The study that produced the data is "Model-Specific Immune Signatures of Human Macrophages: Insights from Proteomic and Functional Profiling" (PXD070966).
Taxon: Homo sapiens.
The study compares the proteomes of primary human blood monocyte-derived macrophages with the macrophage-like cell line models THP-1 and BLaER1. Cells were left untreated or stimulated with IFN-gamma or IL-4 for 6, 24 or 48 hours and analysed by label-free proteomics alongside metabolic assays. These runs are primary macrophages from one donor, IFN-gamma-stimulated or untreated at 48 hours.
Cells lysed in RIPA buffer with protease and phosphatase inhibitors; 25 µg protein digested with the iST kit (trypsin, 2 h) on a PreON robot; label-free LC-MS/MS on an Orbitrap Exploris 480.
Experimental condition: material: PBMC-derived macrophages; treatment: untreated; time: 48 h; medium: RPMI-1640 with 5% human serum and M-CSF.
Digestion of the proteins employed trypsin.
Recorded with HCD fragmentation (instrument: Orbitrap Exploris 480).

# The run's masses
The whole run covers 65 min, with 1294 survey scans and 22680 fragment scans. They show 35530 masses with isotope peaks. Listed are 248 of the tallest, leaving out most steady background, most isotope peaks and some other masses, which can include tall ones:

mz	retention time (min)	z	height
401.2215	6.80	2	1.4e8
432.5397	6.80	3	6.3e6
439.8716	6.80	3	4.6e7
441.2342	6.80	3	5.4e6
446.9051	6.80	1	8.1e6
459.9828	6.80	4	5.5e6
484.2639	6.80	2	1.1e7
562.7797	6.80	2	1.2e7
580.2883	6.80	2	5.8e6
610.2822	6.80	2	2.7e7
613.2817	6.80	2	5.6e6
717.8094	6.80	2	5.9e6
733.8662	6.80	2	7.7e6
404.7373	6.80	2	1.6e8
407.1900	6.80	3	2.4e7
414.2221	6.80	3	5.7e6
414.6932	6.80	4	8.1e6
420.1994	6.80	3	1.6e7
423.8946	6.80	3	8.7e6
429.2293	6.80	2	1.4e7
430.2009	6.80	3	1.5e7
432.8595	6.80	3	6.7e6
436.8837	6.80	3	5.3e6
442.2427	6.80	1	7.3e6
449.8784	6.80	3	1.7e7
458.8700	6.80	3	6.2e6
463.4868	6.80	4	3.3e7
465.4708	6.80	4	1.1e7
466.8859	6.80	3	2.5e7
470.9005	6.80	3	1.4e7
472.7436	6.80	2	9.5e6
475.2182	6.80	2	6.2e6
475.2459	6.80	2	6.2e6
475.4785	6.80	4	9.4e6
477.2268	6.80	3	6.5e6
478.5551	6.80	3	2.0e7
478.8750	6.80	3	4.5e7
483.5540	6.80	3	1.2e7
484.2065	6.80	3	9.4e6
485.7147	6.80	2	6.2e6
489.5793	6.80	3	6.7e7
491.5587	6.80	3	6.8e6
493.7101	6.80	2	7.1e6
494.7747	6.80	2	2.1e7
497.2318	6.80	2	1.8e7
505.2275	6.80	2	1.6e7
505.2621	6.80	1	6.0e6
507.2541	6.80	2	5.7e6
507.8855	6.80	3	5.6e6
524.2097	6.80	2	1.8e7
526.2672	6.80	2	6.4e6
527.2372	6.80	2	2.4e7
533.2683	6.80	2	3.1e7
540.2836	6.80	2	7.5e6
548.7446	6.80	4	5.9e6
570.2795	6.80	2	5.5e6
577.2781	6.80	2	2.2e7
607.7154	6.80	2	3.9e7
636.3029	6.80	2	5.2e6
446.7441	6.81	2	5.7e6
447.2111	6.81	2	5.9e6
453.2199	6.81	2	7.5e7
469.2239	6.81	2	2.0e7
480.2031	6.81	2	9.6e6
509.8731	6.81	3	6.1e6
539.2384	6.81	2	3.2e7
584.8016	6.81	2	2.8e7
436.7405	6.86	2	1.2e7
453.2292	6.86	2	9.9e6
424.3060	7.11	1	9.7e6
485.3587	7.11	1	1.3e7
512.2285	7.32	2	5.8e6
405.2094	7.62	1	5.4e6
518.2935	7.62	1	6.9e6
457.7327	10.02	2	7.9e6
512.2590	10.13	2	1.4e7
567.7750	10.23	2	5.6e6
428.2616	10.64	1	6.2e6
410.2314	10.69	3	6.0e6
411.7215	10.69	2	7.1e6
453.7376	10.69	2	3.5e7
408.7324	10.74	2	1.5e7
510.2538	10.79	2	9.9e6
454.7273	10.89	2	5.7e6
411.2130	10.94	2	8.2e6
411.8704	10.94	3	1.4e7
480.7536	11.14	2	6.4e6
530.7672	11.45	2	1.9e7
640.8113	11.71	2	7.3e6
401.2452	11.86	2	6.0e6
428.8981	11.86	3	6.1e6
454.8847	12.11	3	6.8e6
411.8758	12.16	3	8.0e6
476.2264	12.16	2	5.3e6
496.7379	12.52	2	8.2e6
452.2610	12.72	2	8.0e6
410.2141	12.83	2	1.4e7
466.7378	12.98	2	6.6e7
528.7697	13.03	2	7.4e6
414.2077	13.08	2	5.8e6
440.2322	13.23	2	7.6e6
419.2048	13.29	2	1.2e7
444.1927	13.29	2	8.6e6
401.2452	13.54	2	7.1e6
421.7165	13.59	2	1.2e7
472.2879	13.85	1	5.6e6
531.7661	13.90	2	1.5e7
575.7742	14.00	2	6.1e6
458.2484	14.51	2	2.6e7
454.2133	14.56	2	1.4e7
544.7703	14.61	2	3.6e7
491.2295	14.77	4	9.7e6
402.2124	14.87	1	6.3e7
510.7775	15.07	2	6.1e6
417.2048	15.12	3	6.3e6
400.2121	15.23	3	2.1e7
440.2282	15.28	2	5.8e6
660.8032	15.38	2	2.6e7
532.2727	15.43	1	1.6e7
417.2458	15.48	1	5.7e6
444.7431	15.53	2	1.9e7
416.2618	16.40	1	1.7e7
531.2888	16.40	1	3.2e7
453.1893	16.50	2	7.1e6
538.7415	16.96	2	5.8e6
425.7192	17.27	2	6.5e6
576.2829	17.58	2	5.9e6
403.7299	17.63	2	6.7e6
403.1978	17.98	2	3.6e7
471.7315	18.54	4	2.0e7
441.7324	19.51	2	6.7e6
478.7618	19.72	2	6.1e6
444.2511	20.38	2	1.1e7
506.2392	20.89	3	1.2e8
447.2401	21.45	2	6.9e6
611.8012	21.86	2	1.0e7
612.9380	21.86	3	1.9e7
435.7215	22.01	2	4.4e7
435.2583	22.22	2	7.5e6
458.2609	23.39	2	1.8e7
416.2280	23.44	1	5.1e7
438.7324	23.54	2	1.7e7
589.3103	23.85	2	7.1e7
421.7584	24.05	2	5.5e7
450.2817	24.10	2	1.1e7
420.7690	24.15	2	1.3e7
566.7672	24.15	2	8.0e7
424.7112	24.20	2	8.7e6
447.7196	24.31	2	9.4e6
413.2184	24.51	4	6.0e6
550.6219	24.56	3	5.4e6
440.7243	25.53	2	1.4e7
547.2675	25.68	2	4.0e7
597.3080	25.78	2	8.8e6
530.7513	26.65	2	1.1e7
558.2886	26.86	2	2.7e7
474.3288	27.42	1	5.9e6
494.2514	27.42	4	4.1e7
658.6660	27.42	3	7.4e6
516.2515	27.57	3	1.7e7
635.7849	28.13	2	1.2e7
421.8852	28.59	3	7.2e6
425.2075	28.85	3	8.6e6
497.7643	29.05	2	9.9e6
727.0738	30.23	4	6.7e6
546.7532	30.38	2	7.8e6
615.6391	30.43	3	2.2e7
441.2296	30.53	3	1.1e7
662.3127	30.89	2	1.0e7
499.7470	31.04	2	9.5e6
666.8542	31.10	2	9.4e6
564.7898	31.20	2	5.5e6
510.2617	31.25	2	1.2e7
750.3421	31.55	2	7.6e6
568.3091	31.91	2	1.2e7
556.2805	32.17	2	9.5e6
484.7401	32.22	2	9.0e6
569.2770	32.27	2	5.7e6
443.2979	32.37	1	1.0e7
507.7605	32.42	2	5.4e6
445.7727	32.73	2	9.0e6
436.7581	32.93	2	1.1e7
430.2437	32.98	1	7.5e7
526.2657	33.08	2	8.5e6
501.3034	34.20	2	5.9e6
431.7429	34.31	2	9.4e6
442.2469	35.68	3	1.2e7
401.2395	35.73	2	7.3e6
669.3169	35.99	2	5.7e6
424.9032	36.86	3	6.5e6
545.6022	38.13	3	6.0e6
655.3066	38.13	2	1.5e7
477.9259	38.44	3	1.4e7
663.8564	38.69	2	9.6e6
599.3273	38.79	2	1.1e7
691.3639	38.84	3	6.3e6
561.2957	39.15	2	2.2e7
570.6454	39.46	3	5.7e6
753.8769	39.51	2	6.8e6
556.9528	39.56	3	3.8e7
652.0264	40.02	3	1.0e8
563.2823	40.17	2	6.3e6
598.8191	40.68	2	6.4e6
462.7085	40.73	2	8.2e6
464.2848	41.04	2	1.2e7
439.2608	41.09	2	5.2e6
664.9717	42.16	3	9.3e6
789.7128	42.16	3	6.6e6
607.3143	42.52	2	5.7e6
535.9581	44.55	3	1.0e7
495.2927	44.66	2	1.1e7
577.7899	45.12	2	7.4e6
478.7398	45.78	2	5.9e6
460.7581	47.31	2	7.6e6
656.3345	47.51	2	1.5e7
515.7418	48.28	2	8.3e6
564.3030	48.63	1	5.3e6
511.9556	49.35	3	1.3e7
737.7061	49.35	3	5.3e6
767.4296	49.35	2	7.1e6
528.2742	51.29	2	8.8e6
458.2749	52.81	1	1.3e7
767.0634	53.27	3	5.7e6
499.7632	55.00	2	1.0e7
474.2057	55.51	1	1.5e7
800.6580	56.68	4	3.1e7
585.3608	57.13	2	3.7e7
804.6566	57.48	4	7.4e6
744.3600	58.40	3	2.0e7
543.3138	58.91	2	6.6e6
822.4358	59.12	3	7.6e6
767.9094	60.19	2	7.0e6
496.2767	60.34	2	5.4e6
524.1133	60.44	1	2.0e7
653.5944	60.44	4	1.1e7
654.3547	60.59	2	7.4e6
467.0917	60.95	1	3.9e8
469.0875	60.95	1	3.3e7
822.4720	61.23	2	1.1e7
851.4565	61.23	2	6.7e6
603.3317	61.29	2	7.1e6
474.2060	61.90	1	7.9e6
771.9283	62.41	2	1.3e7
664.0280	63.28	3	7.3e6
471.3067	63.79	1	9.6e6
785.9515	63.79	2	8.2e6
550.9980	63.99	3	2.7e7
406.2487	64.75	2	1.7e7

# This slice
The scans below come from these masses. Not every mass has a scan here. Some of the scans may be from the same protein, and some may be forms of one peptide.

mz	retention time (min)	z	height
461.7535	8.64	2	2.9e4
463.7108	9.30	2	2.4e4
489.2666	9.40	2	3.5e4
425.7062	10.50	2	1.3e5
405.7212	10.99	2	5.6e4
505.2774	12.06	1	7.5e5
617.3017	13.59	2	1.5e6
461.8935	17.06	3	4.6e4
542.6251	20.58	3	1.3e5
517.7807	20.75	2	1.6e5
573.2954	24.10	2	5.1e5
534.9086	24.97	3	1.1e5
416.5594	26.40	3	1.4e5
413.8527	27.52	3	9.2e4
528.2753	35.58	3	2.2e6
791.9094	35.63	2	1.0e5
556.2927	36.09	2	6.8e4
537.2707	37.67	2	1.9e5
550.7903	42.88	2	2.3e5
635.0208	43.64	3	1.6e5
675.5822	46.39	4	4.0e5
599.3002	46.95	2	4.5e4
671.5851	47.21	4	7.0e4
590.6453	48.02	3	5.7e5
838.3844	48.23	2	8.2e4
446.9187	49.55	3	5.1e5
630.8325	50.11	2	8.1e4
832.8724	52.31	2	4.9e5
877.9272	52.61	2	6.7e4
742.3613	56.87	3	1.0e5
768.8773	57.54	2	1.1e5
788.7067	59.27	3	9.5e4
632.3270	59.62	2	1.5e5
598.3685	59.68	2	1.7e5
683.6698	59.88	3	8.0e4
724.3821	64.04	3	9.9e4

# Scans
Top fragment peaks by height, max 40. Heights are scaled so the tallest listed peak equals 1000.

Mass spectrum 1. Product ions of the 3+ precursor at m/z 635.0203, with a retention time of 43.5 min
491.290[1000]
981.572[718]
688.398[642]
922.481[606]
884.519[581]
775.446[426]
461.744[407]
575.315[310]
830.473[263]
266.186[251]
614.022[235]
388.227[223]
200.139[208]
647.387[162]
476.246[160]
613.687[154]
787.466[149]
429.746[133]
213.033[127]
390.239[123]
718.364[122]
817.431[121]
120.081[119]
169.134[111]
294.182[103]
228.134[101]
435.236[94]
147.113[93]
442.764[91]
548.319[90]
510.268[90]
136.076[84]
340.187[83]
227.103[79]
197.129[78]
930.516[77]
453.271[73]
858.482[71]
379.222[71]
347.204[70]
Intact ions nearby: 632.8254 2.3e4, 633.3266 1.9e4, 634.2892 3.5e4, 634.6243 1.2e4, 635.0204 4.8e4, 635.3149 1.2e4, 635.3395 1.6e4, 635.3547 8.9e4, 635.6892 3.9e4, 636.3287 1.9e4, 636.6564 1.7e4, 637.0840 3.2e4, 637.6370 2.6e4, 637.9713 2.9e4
Call: SPLHLVQM[Oxidation]PPVIVETAR - high, 99%
What each peak is:
y3 347.204
y4 476.246
y5 575.315
y6 688.398
y7 787.466
y8 884.519
y8^2+ 442.764
y9 981.572
y9^2+ 491.290
b4 435.236
b5 548.319
b6 647.387
b7 775.446
b7^2+ 388.227
b8 922.481
b8^2+ 461.744
b9^2+ 510.268
b7-H2O^2+ 379.222
b8-CH4SO 858.482
parent-CH4SO^3+ 613.687
internal-PV-CO 169.134
internal-PV 197.129
internal-VQ-CO 200.139
internal-VQ 228.134
internal-PPV 294.182
parent-CH4SO^3+ isotope 614.022

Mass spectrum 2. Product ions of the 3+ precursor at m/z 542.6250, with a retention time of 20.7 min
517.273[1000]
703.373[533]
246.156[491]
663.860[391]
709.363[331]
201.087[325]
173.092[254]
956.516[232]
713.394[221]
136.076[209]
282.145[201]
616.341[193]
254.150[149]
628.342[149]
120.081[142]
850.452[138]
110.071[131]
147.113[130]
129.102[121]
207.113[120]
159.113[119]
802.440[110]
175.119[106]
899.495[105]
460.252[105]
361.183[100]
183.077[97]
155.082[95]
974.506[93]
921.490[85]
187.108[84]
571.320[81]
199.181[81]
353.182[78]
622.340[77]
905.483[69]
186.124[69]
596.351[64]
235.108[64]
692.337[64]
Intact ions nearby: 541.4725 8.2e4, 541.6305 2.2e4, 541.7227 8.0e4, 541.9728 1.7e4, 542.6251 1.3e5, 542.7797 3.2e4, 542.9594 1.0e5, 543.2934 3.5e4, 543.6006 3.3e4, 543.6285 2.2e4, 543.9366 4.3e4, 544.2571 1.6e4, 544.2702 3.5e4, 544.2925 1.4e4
Call: EAVANK[Carbamidomethyl]GPVSVGVDAR - fairly high, 90%
What each peak is:
y1 175.119
y2 246.156
y3 361.183
y4 460.252
y5 517.273
y6 616.341
y7 703.373
y8 802.440
y9 899.495
y10 956.516
y11^2+ 571.320
y12^2+ 628.342
y13^2+ 663.860
y14^2+ 713.394
b2 201.087
b2-H2O 183.077
b3-H2O 282.145
b4-H2O 353.182
b7-H2O 709.363
b9-H2O 905.483
a2 173.092
internal-GP 155.082
internal-VS-CO 159.113
internal-VS 187.108
internal-GPV 254.150

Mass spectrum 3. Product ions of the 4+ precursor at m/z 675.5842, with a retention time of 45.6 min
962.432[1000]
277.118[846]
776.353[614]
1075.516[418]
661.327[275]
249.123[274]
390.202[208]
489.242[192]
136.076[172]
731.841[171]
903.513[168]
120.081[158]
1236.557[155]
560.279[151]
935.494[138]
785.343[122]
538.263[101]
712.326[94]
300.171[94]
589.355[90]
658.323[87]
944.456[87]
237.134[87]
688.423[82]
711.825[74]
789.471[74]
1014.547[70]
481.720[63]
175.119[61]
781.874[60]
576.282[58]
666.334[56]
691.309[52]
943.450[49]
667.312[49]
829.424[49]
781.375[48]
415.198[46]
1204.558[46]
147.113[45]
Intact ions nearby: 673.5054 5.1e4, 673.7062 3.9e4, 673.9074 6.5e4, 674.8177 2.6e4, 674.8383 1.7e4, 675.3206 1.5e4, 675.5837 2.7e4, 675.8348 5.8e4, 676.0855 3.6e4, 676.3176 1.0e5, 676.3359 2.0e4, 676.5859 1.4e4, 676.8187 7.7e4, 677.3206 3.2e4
Call: VHAIQC[Carbamidomethyl]DVRDP[Oxidation]DM[Oxidation]VQNTVSELIK - very low, 35%
What each peak is:
y1 147.113
y5 589.355
y6 688.423
y7 789.471
y8 903.513
b2 237.134
b12^2+ 711.825
b13^2+ 785.343
b20^3+ 776.353
y9-NH3 1014.547
b12^2+ isotope 712.326

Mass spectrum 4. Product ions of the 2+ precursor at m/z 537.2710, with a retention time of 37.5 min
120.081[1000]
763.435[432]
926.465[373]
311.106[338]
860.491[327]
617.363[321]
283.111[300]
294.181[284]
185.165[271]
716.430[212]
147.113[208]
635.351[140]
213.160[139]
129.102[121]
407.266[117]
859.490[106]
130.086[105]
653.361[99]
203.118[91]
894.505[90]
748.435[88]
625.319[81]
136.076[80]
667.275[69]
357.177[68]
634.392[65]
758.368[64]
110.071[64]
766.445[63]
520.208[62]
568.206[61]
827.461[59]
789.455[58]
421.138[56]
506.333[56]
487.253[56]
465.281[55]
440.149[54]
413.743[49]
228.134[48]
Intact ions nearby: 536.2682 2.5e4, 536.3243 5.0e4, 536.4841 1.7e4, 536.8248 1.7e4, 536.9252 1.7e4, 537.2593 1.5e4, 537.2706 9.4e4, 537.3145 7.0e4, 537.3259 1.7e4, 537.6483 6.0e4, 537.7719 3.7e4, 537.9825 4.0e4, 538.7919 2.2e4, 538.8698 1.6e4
Call: EYM[Oxidation]LNLFK - high, 99%
What each peak is:
y1 147.113
y2 294.181
y3 407.266
y5 634.392
b3 440.149
b5 667.275
y1-H2O 129.102
y1-NH3 130.086
y5-NH3 617.363
immonium F 120.081
immonium Y 136.076
Probable second peptide in the scan: ITHLSTLQVGSLNVK, charge 3, m/z 537.31; its peaks: b4 465.281, b6 653.361, y7 716.430, b7 766.445, b8 894.505

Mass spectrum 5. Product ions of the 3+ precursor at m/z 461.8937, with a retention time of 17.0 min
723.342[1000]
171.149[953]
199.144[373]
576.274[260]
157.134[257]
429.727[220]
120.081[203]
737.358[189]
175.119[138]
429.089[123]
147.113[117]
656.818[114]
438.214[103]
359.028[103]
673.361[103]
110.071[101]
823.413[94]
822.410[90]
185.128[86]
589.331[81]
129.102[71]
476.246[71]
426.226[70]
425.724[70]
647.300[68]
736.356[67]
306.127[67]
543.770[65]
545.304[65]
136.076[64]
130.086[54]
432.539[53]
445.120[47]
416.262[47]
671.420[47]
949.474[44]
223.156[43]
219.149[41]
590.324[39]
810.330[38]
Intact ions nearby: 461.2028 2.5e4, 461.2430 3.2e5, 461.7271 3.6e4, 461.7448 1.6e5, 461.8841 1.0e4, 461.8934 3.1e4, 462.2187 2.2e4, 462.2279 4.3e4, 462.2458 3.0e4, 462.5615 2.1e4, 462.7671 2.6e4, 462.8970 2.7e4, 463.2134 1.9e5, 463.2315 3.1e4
Call: APEHFEQEQLR - high, 99%
What each peak is:
y1 175.119
y3 416.262
y4 545.304
y5 673.361
y7 949.474
y8^2+ 543.770
y10^2+ 656.818
y10^3+ 438.214
immonium H 110.071
immonium F 120.081

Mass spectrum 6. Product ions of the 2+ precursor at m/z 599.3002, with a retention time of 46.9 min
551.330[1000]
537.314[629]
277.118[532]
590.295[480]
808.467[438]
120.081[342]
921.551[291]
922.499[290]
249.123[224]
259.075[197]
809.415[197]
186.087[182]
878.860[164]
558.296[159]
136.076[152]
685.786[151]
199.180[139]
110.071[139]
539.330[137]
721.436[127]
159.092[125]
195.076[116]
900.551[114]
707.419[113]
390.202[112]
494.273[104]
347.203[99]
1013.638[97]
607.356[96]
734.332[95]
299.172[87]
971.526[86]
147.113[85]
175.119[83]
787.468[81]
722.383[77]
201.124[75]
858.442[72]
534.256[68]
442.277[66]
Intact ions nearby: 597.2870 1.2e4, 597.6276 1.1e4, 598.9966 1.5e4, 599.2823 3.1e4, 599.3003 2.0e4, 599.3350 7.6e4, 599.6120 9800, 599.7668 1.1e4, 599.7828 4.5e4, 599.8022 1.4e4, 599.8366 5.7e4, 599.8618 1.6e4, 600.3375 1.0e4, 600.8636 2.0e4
Call: QM[Oxidation]LSDLFTAR - high, 99%
What each peak is:
y1 175.119
y3 347.203
y4 494.273
y5 607.356
y6 722.383
y7 809.415
y8 922.499
b2-NH3 259.075
parent-H2O^2+ 590.295
immonium F 120.081
Probable second peptide in the scan: GQILNLTQALK, charge 2, m/z 599.86; its peaks: y1 147.113, b2 186.087, b3 299.172, y7 787.468, y8 900.551, y9 1013.638

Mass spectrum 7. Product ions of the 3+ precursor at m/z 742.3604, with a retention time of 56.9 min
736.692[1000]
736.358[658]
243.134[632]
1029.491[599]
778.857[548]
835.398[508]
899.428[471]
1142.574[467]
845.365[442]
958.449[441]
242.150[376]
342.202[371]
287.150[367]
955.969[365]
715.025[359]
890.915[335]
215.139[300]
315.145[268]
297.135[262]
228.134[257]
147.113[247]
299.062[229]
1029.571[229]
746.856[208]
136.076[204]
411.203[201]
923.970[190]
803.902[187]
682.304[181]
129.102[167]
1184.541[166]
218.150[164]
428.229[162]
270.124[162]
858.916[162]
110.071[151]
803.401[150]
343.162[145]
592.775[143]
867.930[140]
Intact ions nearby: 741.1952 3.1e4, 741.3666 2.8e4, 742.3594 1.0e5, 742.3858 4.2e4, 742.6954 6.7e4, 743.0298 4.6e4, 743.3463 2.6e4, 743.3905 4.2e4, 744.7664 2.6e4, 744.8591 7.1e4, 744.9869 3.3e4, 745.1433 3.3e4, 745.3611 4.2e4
Call: QWIQISDAVYHM[Oxidation]VYEQAK - fairly high, 90%
What each peak is:
y1 147.113
y2 218.150
y9 1184.541
y9^2+ 592.775
y13^2+ 778.857
y14^2+ 835.398
y15^2+ 899.428
y16^2+ 955.969
b2 315.145
b3 428.229
y1-H2O 129.102
y13-CH4SO^2+ 746.856
y14-CH4SO^2+ 803.401
y15-NH3^2+ 890.915
y16-CH4SO^2+ 923.970
b2-H2O 297.135
b3-NH3 411.203
a2 287.150
parent-H2O^3+ 736.358
parent-NH3^3+ 736.692
internal-IQ 242.150
immonium H 110.071
immonium Y 136.076
y14-CH4SO^2+ isotope 803.902

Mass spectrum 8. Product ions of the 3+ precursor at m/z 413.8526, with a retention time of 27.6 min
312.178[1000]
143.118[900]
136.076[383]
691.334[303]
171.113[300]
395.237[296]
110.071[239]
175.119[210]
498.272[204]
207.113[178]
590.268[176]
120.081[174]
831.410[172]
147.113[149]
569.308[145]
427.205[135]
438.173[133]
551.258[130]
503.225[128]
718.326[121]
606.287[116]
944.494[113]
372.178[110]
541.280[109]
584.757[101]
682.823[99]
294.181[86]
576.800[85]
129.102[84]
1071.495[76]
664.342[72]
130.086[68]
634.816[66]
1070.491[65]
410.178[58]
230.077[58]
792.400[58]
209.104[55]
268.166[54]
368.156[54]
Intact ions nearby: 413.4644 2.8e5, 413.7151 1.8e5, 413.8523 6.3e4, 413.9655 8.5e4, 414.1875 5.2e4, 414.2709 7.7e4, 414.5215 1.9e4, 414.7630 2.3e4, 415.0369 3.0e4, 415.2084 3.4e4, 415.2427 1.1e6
Call: AYDFHGSWEK - fairly high, 95%
What each peak is:
y1 147.113
y5 606.287
y6^2+ 372.178
y8^2+ 503.225
y9^2+ 584.757
y1-H2O 129.102
y1-NH3 130.086
a2 207.113
immonium H 110.071
immonium F 120.081
immonium Y 136.076

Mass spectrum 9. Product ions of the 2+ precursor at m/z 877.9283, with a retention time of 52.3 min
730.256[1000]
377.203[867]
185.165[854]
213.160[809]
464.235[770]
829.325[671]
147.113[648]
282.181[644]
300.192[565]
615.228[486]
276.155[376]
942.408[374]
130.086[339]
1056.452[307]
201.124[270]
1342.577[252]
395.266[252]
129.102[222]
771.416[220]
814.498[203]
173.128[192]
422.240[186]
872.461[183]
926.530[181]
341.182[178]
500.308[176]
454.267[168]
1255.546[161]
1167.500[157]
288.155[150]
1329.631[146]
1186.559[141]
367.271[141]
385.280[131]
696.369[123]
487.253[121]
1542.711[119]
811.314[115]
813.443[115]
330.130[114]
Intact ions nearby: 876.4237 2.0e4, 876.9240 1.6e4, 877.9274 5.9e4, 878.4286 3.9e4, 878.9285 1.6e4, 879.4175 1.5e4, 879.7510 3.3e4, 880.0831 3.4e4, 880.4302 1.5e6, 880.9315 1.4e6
Call: LVSLSAQNLVDC[Trioxidation]STEK - fairly high, 90%
What each peak is:
y1 147.113
y2 276.155
y3 377.203
y4 464.235
y5 615.228
y6 730.256
y7 829.325
y8 942.408
y9 1056.452
y11 1255.546
y12 1342.577
b2 213.160
b3 300.192
b5 500.308
b8 813.443
b9 926.530
y1-H2O 129.102
y1-NH3 130.086
y7-H2O 811.314
b3-H2O 282.181
b4-H2O 395.266
a2 185.165
internal-SL-CO 173.128
internal-SL 201.124
internal-SLS 288.155

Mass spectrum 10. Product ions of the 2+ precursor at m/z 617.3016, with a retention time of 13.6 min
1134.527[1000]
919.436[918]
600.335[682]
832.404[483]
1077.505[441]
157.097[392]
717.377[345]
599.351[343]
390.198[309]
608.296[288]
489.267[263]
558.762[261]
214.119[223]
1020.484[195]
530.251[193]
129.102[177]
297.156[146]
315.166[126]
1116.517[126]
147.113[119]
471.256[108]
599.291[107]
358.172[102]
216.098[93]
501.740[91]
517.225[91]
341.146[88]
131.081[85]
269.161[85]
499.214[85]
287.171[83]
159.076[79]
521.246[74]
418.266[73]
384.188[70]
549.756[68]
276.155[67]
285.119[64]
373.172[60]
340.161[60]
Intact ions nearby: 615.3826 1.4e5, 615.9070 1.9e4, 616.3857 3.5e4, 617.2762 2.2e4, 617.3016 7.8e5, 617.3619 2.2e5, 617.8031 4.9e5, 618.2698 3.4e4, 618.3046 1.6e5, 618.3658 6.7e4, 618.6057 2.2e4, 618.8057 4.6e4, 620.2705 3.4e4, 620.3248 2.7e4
Call: VGGTSDVEVNEK - high, 99%
What each peak is:
y1 147.113
y2 276.155
y3 390.198
y4 489.267
y6 717.377
y7 832.404
y8 919.436
y9 1020.484
y10 1077.505
y11 1134.527
b2 157.097
b3 214.119
b4 315.166
b6 517.225
y3-NH3 373.172
y4-H2O 471.256
y9-H2O^2+ 501.740
y10-H2O^2+ 530.251
y11-H2O 1116.517
y11-H2O^2+ 558.762
b4-H2O 297.156
b5-H2O 384.188
b6-H2O 499.214
a2 129.102
a4 287.171
parent-H2O^2+ 608.296
internal-GT-CO 131.081
internal-GT 159.076
internal-GGT 216.098

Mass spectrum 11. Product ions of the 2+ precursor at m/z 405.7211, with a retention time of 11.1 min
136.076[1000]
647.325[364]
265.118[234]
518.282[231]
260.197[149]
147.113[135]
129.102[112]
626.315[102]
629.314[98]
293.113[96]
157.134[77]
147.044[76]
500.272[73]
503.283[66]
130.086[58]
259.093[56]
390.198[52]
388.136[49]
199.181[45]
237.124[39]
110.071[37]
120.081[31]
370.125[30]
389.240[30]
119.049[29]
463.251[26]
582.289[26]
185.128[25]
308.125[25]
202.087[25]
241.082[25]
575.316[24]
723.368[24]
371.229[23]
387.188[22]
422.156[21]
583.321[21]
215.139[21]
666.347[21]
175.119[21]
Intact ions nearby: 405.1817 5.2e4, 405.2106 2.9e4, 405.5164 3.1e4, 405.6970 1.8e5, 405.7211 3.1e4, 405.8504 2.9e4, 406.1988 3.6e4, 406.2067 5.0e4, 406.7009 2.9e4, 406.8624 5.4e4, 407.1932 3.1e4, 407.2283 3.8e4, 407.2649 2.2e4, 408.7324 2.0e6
Call: ALYSAASK - low, 40%
What each peak is:
y1 147.113
y5 463.251
y6 626.315
b2 185.128
y1-H2O 129.102
y1-NH3 130.086
a2 157.134
immonium Y 136.076

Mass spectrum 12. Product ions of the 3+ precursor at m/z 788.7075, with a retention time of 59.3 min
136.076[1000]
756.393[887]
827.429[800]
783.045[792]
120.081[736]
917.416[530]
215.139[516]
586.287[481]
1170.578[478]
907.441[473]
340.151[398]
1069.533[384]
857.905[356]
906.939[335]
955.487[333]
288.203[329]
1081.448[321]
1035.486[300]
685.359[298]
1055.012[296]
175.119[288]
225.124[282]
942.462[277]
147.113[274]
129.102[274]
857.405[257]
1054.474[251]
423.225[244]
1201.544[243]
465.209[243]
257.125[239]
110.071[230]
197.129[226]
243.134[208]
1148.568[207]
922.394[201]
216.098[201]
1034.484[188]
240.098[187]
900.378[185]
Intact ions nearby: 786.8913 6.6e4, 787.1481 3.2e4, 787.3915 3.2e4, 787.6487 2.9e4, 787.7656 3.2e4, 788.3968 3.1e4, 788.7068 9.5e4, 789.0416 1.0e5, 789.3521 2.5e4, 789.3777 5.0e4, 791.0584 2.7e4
Call: ELDPTNM[Oxidation]TYITNQAAVYFEK - high, 99%
What each peak is:
y1 147.113
y3 423.225
y4 586.287
y5 685.359
y6 756.393
y7 827.429
y8 955.487
y9 1069.533
y10 1170.578
b2 243.134
b9 1081.448
y1-H2O 129.102
b2-H2O 225.124
b3-H2O 340.151
b8-H2O 900.378
a2 215.139
internal-TN 216.098
immonium F 120.081
immonium Y 136.076

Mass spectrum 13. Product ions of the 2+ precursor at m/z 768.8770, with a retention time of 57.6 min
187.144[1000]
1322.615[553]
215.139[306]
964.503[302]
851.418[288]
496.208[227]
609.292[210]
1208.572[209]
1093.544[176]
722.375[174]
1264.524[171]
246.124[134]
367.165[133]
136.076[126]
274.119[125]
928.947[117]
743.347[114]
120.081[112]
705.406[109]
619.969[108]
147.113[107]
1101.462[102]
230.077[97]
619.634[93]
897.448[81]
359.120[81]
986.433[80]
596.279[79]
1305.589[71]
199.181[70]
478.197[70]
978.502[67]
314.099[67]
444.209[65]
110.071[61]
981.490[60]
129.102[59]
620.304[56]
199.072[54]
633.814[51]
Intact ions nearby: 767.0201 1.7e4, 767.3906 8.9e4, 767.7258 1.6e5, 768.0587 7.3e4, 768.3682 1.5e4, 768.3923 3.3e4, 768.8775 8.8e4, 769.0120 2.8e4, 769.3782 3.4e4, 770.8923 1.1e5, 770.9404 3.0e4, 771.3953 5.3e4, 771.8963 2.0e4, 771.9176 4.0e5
Call: TLNDELEIIEGM[Dioxidation]K - fairly high, 90%
What each peak is:
y1 147.113
y3 367.165
y4 496.208
y5 609.292
y6 722.375
y7 851.418
y8 964.503
y9 1093.544
y10 1208.572
y11 1322.615
b2 215.139
b4 444.209
y1-H2O 129.102
y4-H2O 478.197
y10-NH3^2+ 596.279
y11-NH3 1305.589
a2 187.144
internal-ND 230.077
internal-NDE 359.120

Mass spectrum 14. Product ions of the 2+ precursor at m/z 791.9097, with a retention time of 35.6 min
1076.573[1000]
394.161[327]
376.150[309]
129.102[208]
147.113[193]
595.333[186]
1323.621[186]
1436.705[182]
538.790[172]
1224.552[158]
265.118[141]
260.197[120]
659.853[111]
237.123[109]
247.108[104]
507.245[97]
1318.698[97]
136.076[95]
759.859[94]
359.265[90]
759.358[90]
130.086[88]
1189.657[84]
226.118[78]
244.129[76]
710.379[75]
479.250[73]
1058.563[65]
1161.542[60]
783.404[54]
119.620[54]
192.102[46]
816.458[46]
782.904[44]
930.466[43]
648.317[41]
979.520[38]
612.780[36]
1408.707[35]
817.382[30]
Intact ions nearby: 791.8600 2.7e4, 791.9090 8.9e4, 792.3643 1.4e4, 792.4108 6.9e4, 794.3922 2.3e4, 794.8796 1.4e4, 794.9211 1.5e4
Call: YTELPYGREDVLK - high, 99%
What each peak is:
y1 147.113
y2 260.197
y3 359.265
y7 816.458
y8 979.520
y9 1076.573
y9^2+ 538.790
y10 1189.657
y10^2+ 595.333
y11 1318.698
y11^2+ 659.853
y12^2+ 710.379
b2 265.118
b3 394.161
b4 507.245
b10 1224.552
b10^2+ 612.780
b11 1323.621
b12 1436.705
y1-H2O 129.102
y1-NH3 130.086
y9-H2O 1058.563
b2-H2O 247.108
b3-H2O 376.150
a2 237.123
a4 479.250
a12 1408.707
parent-H2O^2+ 782.904
immonium Y 136.076
parent-H2O^2+ isotope 783.404

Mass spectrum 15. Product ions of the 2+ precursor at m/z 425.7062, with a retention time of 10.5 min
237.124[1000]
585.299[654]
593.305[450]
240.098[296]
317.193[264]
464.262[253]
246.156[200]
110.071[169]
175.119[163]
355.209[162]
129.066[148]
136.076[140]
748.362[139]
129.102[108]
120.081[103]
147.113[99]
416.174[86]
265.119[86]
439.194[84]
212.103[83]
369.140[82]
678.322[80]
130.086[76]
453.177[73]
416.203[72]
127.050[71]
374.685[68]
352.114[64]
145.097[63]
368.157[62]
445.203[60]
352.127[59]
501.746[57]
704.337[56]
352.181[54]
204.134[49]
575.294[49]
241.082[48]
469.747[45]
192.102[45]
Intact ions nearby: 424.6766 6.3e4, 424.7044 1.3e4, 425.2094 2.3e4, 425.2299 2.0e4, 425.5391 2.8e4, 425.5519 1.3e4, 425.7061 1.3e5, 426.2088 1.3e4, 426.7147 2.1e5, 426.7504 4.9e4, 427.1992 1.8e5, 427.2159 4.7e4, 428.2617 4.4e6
Call: EQEFAAR - high, 99%
What each peak is:
y1 175.119
y2 246.156
y3 317.193
y4 464.262
y5 593.305
y5-H2O 575.294
y6-NH3 704.337
y6-H2O^2+ 352.181
b2-H2O 240.098
b2-NH3 241.082
b3-H2O 369.140
immonium F 120.081

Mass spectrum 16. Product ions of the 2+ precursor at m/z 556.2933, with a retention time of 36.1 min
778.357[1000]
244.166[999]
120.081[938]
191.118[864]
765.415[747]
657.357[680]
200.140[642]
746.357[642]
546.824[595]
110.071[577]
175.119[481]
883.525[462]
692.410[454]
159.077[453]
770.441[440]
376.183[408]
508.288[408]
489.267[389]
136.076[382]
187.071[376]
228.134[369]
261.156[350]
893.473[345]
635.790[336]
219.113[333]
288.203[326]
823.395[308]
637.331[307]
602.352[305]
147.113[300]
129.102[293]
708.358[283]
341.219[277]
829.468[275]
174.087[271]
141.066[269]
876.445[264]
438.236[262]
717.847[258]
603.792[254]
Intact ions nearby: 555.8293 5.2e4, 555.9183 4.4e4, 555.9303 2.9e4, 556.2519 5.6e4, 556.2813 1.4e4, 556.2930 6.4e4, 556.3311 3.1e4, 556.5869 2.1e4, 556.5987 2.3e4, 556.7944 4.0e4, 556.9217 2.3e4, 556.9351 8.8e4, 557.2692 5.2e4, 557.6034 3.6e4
Call: AFQYIIDNK - high, 99%
What each peak is:
y1 147.113
y2 261.156
y3 376.183
y4 489.267
y5 602.352
y6 765.415
y7 893.473
b2 219.113
y1-H2O 129.102
y7-NH3 876.445
y7-H2O^2+ 438.236
a2 191.118
immonium F 120.081
immonium Y 136.076

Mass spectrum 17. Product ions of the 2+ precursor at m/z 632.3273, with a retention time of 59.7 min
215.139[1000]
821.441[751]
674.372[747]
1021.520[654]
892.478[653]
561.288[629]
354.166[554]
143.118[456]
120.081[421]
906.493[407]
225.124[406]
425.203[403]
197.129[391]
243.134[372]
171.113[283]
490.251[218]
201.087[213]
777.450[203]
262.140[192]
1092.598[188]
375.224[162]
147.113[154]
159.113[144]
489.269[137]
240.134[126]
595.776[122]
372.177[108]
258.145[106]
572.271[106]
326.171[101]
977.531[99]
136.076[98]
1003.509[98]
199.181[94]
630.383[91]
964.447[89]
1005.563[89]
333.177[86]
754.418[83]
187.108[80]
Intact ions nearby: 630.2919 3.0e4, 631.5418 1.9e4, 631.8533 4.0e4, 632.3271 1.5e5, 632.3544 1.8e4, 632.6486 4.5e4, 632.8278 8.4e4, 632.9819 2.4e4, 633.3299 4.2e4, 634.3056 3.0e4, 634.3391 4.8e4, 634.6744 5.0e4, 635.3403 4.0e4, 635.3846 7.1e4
Call: ELEAFIADLDK - high, 99%
What each peak is:
y1 147.113
y2 262.140
y3 375.224
y4 490.251
y5 561.288
y6 674.372
y7 821.441
y8 892.478
y9 1021.520
b2 243.134
b3 372.177
y9-H2O 1003.509
b2-H2O 225.124
b3-H2O 354.166
b4-H2O 425.203
b5-H2O 572.271
a2 215.139
internal-EA 201.087
immonium F 120.081

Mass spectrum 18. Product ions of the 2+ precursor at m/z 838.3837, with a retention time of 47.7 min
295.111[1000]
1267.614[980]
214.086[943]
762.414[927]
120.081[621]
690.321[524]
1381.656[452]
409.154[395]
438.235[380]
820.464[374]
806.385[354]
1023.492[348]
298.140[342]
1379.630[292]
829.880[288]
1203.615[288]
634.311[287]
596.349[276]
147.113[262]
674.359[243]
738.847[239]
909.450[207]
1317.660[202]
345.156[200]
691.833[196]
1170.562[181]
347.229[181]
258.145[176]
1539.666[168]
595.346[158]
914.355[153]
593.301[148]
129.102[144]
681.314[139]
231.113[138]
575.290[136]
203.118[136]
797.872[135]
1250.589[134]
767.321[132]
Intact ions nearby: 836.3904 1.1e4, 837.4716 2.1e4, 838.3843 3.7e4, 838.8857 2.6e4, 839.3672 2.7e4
Call: FM[Oxidation]NPFNM[Oxidation]PNLYQK - high, 99%
What each peak is:
y1 147.113
y3 438.235
y6 762.414
y7 909.450
y8 1023.492
y9 1170.562
y10 1267.614
y10^2+ 634.311
y11 1381.656
b2 295.111
b3 409.154
b6 767.321
b7 914.355
y1-H2O 129.102
y2-NH3 258.145
y10-CH4SO 1203.615
y10-NH3 1250.589
y11-CH4SO 1317.660
b2-CH4SO 231.113
b3-CH4SO 345.156
parent-CH4SO^2+ 806.385
immonium F 120.081

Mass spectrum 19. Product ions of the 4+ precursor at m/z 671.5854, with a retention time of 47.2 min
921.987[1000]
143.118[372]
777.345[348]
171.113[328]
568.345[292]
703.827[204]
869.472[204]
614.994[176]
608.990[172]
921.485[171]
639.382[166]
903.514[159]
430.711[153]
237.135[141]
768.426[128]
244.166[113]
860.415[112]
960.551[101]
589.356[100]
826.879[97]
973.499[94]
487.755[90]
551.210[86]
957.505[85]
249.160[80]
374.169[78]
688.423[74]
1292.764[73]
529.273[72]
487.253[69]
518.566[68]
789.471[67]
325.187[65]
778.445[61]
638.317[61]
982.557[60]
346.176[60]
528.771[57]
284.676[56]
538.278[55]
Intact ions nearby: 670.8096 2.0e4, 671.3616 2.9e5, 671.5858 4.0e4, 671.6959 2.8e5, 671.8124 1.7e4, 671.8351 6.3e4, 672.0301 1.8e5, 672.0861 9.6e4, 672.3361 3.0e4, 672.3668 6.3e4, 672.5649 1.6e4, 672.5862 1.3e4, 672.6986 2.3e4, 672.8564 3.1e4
Call: VHAIQC[Carbamidomethyl]DVRDPDM[Oxidation]VQNTVSELIK - fairly high, 90%
What each peak is:
y5 589.356
y6 688.423
y7 789.471
y8 903.514
b2 237.135
b12^2+ 703.827
b13^2+ 777.345
b13^3+ 518.566
b14^2+ 826.879

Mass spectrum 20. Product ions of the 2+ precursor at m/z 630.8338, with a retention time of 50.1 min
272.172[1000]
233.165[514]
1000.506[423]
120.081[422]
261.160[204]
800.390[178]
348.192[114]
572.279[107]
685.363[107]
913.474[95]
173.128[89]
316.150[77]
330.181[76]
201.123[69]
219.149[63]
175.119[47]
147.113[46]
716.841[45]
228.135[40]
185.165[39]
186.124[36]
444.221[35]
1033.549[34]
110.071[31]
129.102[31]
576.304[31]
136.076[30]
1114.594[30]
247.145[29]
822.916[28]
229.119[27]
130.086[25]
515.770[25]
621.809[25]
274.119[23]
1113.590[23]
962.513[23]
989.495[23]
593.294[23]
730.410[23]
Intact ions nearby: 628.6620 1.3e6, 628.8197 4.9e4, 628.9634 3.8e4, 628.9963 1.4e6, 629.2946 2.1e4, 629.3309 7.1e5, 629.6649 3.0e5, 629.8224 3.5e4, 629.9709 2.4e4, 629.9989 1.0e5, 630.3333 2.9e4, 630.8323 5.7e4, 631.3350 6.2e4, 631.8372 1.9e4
Call: FLSLDLQGDPR - high, 99%
What each peak is:
y1 175.119
y2 272.172
y4 444.221
y5 572.279
y6 685.363
y7 800.390
y8 913.474
y9 1000.506
y10 1113.590
b2 261.160
b3 348.192
b5 576.304
b9 989.495
b3-H2O 330.181
a2 233.165
internal-LS-CO 173.128
internal-LS 201.123
internal-LD 229.119
internal-SLD 316.150
immonium F 120.081
y10 isotope 1114.594

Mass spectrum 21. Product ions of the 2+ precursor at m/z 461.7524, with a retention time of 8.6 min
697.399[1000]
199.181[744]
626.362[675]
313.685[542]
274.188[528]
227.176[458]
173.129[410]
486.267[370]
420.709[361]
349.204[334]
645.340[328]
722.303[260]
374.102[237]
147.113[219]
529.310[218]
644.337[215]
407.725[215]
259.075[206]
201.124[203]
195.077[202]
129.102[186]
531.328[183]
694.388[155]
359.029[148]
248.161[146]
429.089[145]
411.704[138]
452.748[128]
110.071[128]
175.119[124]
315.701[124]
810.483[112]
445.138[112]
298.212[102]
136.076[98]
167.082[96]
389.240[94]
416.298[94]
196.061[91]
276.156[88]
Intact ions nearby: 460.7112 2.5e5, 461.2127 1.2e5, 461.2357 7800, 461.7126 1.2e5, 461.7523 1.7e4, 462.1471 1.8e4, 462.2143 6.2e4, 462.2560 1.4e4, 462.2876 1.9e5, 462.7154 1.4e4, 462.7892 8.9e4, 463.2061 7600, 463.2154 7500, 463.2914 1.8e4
Call: EVYLDRK - fairly high, 90%
What each peak is:
y1 147.113
y4 531.328
y5 694.388
y1-H2O 129.102
a2 201.124
parent-H2O^2+ 452.748
immonium Y 136.076

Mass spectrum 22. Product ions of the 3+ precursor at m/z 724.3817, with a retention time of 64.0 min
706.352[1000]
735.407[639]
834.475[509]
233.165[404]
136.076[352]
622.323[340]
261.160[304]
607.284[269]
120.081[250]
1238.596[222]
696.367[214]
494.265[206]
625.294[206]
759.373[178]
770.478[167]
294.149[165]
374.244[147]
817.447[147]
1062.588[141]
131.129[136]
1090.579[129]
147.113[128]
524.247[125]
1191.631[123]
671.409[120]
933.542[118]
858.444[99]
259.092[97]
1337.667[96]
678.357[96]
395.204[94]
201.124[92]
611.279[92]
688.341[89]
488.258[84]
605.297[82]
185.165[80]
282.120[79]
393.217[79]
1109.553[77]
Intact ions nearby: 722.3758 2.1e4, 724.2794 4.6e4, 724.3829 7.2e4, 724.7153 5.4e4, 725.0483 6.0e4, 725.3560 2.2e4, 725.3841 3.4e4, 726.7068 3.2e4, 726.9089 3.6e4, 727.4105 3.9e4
Call: FILVENTYEEVVLQTVM[Oxidation]K - high, 99%
What each peak is:
y1 147.113
y2 294.149
y3 393.217
y4 494.265
y5 622.323
y6 735.407
y7 834.475
y8 933.542
y9 1062.588
y10 1191.631
b2 261.160
b3 374.244
b7 817.447
b9 1109.553
b10 1238.596
b11 1337.667
y5-NH3 605.297
y6-CH4SO 671.409
y7-CH4SO 770.478
a2 233.165
internal-TV 201.124
internal-EE 259.092
immonium F 120.081
immonium Y 136.076

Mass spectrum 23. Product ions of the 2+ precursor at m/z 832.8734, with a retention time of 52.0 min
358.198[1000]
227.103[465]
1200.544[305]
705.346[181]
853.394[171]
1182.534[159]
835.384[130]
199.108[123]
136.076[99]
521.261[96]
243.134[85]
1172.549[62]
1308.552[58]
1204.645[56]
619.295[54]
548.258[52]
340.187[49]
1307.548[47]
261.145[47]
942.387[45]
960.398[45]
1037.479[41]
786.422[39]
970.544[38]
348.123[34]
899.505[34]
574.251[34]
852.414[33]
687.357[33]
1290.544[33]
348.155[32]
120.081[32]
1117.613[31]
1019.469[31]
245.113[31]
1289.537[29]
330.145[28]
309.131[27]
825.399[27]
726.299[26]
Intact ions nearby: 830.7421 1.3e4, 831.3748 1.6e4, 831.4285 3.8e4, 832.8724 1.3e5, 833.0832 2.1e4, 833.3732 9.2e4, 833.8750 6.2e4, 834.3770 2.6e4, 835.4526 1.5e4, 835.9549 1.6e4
Call: not identified

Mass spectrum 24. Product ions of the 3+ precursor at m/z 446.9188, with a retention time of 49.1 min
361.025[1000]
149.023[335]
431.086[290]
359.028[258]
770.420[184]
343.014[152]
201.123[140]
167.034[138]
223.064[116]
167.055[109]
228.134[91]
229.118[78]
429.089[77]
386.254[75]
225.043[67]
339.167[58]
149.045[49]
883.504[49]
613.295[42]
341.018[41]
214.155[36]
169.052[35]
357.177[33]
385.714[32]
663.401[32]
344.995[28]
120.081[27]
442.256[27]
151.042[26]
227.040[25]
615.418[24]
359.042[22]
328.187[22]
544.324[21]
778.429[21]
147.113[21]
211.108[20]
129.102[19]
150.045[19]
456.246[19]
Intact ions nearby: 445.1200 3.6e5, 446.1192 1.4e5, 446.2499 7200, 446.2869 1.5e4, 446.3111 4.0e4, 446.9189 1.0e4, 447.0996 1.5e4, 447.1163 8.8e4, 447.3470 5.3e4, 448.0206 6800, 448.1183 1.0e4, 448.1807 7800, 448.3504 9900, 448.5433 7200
Call: VEVQLPELFHK - high, 99%
What each peak is:
y1 147.113
y4 544.324
y6 770.420
y6^2+ 385.714
y7 883.504
y7^2+ 442.256
b2 229.118
b3 328.187
b4 456.246
y1-H2O 129.102
b2-H2O 211.108
a2 201.123
immonium F 120.081

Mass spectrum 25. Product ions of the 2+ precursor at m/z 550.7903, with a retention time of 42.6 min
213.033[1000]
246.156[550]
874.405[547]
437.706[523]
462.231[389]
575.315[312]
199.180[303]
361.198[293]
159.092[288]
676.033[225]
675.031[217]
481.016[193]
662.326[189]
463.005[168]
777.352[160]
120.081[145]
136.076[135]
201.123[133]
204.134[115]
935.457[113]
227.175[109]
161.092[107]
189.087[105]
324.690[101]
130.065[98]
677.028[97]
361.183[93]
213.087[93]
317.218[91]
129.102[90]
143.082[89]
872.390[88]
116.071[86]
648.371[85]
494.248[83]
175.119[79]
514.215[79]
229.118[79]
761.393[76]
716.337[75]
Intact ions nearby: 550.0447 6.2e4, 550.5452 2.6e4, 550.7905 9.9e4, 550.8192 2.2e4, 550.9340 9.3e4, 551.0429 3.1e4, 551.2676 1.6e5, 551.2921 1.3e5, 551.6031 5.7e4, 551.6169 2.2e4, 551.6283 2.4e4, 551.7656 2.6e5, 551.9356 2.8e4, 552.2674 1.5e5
Call: ILPDSVDWR - high, 99%
What each peak is:
y1 175.119
y2 361.198
y5 662.326
y6 777.352
y7 874.405
y7^2+ 437.706
y8^2+ 494.248
b2 227.175
a2 199.180
internal-PDSVD 514.215
immonium W 159.092

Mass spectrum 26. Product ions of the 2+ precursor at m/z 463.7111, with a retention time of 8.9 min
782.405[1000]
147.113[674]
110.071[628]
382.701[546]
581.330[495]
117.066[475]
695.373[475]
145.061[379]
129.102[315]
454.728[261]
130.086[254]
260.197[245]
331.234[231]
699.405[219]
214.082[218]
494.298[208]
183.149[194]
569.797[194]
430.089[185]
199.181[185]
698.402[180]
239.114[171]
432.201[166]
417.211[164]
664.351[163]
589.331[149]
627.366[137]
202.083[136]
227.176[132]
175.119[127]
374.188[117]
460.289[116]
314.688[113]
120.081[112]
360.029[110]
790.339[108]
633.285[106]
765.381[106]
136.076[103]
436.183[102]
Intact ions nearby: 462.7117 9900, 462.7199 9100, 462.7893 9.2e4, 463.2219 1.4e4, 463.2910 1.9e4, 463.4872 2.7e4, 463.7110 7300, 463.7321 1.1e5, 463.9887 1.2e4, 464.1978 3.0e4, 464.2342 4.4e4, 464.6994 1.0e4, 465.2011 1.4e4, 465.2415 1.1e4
Call: DM[Oxidation]SSELTK - fairly high, 90%
What each peak is:
y1 147.113
y6 664.351
y1-H2O 129.102
y1-NH3 130.086
Probable second peptide in the scan: GSSNSYAIK, charge 2, m/z 463.73; its peaks: b2 145.061, y2 260.197, y3 331.234, y4 494.298, y5 581.330, y6 695.373, y7 782.405

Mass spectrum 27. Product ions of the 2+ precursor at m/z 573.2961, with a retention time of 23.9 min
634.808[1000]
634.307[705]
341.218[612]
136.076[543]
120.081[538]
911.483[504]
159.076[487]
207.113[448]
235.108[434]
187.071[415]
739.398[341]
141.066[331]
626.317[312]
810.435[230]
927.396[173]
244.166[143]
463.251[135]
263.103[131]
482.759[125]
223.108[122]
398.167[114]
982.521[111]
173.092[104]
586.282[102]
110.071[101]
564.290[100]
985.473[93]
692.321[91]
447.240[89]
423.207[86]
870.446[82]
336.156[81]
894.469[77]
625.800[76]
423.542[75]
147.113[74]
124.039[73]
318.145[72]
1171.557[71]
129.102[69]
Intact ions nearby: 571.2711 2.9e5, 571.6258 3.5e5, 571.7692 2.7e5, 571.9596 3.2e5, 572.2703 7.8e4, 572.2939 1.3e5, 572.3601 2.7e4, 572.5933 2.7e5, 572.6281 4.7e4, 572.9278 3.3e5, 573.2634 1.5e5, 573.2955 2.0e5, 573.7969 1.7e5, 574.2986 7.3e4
Call: YATALYSAASK - high, 99%
What each peak is:
y1 147.113
y5 463.251
y6 626.317
y7 739.398
y8 810.435
y9 911.483
y10 982.521
b2 235.108
b3 336.156
y1-H2O 129.102
y9-H2O^2+ 447.240
y10-H2O^2+ 482.759
b3-H2O 318.145
a2 207.113
parent-H2O^2+ 564.290
immonium Y 136.076

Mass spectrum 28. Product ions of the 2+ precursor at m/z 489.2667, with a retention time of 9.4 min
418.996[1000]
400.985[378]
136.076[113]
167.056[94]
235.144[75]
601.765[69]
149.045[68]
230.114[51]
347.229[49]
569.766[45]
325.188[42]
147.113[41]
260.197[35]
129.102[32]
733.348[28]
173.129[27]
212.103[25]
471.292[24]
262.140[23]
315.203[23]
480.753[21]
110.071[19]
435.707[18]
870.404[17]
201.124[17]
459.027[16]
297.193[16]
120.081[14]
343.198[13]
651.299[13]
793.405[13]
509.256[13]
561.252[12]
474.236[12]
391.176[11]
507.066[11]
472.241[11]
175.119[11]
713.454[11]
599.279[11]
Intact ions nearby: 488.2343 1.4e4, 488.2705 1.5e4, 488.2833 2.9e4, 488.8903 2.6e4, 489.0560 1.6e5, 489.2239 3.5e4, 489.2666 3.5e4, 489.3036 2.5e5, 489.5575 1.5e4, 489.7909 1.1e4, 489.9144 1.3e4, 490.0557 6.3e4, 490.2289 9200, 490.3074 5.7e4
Call: LAGTNSSSLK - fairly high, 90%
What each peak is:
y1 147.113
y2 260.197
y3 347.229
y8 793.405
b4 343.198
y1-H2O 129.102
b4-H2O 325.188
a4 315.203
parent-NH3^2+ 480.753

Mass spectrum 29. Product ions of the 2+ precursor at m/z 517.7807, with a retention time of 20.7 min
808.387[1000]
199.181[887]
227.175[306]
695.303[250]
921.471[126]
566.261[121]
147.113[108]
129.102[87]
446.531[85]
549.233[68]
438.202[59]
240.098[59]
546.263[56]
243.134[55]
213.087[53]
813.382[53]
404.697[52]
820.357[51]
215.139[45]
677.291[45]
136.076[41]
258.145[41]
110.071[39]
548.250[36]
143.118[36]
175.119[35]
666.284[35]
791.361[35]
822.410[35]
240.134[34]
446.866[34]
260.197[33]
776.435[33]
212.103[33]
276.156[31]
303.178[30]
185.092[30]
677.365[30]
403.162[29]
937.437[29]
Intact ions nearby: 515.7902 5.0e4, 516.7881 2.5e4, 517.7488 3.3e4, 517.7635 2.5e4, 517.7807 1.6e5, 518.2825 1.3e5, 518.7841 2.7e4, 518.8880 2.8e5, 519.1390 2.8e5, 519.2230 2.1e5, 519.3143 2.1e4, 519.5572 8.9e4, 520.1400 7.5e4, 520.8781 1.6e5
Call: LILEQM[Dioxidation]QK - fairly high, 90%
What each peak is:
y1 147.113
y3 438.202
y4 566.261
y5 695.303
y6 808.387
y6^2+ 404.697
y7 921.471
b2 227.175
y1-H2O 129.102
y2-NH3 258.145
y4-H2O 548.250
y4-NH3 549.233
y5-H2O 677.291
y6-NH3 791.361
a2 199.181
internal-LE-CO 215.139
internal-LE 243.134

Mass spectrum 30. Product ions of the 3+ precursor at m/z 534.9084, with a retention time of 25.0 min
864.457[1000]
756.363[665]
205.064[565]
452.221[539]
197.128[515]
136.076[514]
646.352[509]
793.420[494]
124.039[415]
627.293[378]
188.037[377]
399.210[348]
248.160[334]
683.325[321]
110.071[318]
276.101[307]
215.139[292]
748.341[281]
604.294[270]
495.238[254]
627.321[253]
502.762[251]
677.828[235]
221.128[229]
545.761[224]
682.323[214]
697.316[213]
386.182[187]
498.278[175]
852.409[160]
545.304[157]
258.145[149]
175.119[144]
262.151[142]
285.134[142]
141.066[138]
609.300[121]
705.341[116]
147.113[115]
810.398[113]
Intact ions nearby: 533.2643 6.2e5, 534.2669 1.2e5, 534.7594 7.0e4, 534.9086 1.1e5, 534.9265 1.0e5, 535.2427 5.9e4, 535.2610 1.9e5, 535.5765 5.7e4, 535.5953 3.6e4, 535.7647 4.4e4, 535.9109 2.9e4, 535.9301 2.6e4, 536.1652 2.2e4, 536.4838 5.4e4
Call: not identified

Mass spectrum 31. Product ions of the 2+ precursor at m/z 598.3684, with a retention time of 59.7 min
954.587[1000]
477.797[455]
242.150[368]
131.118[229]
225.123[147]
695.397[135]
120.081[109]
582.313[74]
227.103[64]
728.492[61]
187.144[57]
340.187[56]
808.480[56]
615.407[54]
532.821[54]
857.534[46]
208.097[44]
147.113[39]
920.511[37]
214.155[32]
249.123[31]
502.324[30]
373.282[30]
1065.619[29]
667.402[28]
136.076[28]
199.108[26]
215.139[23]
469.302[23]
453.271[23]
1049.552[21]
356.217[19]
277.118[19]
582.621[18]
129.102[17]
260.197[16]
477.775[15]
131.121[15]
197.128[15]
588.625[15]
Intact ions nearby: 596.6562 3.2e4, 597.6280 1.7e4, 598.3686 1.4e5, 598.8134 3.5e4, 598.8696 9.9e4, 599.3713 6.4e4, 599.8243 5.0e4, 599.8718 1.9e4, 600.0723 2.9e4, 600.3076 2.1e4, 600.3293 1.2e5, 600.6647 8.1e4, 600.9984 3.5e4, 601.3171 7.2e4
Call: IQPEILELIK - high, 99%
What each peak is:
y1 147.113
y2 260.197
y3 373.282
y4 502.324
y5 615.407
y6 728.492
y7 857.534
y8 954.587
y8^2+ 477.797
b2 242.150
y1-H2O 129.102
y9-NH3 1065.619
y9-H2O^2+ 532.821
b2-NH3 225.123
a2 214.155
internal-PE-CO 199.108
internal-PE 227.103
internal-PEI 340.187
internal-EIL 356.217
internal-PEIL 453.271
internal-ILEL 469.302
internal-PEILE 582.313
internal-PEILEL 695.397

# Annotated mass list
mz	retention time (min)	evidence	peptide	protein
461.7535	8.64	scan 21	EVYLDRK	SYK
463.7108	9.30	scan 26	DM[Oxidation]SSELTK	ELMO2
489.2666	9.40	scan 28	LAGTNSSSLK	GPRIN3
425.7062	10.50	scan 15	EQEFAAR	EPB41L3
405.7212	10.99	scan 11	ALYSAASK (only a guess)	ATP5PO, if the peptide is right
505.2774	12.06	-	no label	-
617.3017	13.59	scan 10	VGGTSDVEVNEK	HSPD1
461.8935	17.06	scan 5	APEHFEQEQLR	GPRIN3
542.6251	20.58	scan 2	EAVANK[Carbamidomethyl]GPVSVGVDAR	CTSS
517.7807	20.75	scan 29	LILEQM[Dioxidation]QK	STIP1
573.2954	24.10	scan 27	YATALYSAASK	ATP5PO
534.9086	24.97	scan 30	no label	-
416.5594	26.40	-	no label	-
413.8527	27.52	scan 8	AYDFHGSWEK	CHIT1
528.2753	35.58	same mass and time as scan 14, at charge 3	YTELPYGREDVLK	CTSS
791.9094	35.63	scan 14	YTELPYGREDVLK	CTSS
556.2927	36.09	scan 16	AFQYIIDNK	CTSS
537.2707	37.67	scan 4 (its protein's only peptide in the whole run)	EYM[Oxidation]LNLFK	CDC7 (rests on one peptide)
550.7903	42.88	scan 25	ILPDSVDWR	CTSS
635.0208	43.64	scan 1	SPLHLVQM[Oxidation]PPVIVETAR	PI4K2A
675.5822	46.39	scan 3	VHAIQC[Carbamidomethyl]DVRDP[Oxidation]DM[Oxidation]VQNTVSELIK (only a guess)	DECR1, if the peptide is right
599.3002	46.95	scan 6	QM[Oxidation]LSDLFTAR	DOP1B
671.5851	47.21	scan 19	VHAIQC[Carbamidomethyl]DVRDPDM[Oxidation]VQNTVSELIK	DECR1
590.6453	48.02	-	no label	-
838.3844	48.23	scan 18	FM[Oxidation]NPFNM[Oxidation]PNLYQK	STIP1
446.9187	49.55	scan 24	VEVQLPELFHK	KCNAB2
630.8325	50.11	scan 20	FLSLDLQGDPR	CES1
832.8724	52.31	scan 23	no label	-
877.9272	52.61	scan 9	LVSLSAQNLVDC[Trioxidation]STEK	CTSS
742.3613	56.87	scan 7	QWIQISDAVYHM[Oxidation]VYEQAK	NIBAN2
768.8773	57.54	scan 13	TLNDELEIIEGM[Dioxidation]K	HSPD1
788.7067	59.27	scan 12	ELDPTNM[Oxidation]TYITNQAAVYFEK	STIP1
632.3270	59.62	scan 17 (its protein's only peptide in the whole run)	ELEAFIADLDK	RGCC (rests on one peptide)
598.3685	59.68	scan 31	IQPEILELIK	ELMO2 (or a close relative)
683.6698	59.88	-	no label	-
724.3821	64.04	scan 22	FILVENTYEEVVLQTVM[Oxidation]K	NIBAN2

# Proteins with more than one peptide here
- Scans 2, 9, 14, 16 and 25: 5 peptides of Cathepsin S (CTSS, P25774). These scans cover residues 114-122, 159-174, 188-196 and 227-255 of its 331 residues.
- Scans 5 and 28: 2 peptides of G protein-regulated inducer of neurite outgrowth 3 (GPRIN3, Q6ZVF9). These scans cover residues 349-359 and 455-464 of its 776 residues.
- Scans 7 and 22: 2 peptides of Protein Niban 2 (NIBAN2, Q96TA1). These scans cover residues 267-284 and 530-547 of its 746 residues.
- Scans 10 and 13: 2 peptides of 60 kDa heat shock protein, mitochondrial (HSPD1, P10809). These scans cover residues 206-218 and 406-417 of its 573 residues.
- Scans 12, 18 and 29: 3 peptides of Stress-induced-phosphoprotein 1 (STIP1, P31948). These scans cover residues 124-136, 253-272 and 506-513 of its 543 residues.
- Scans 26 and 31: 2 peptides of Engulfment and cell motility protein 2 (ELMO2, Q96JJ3). These scans cover residues 533-542 and 669-676 of its 720 residues. 1 of the peptides could also come from a close relative.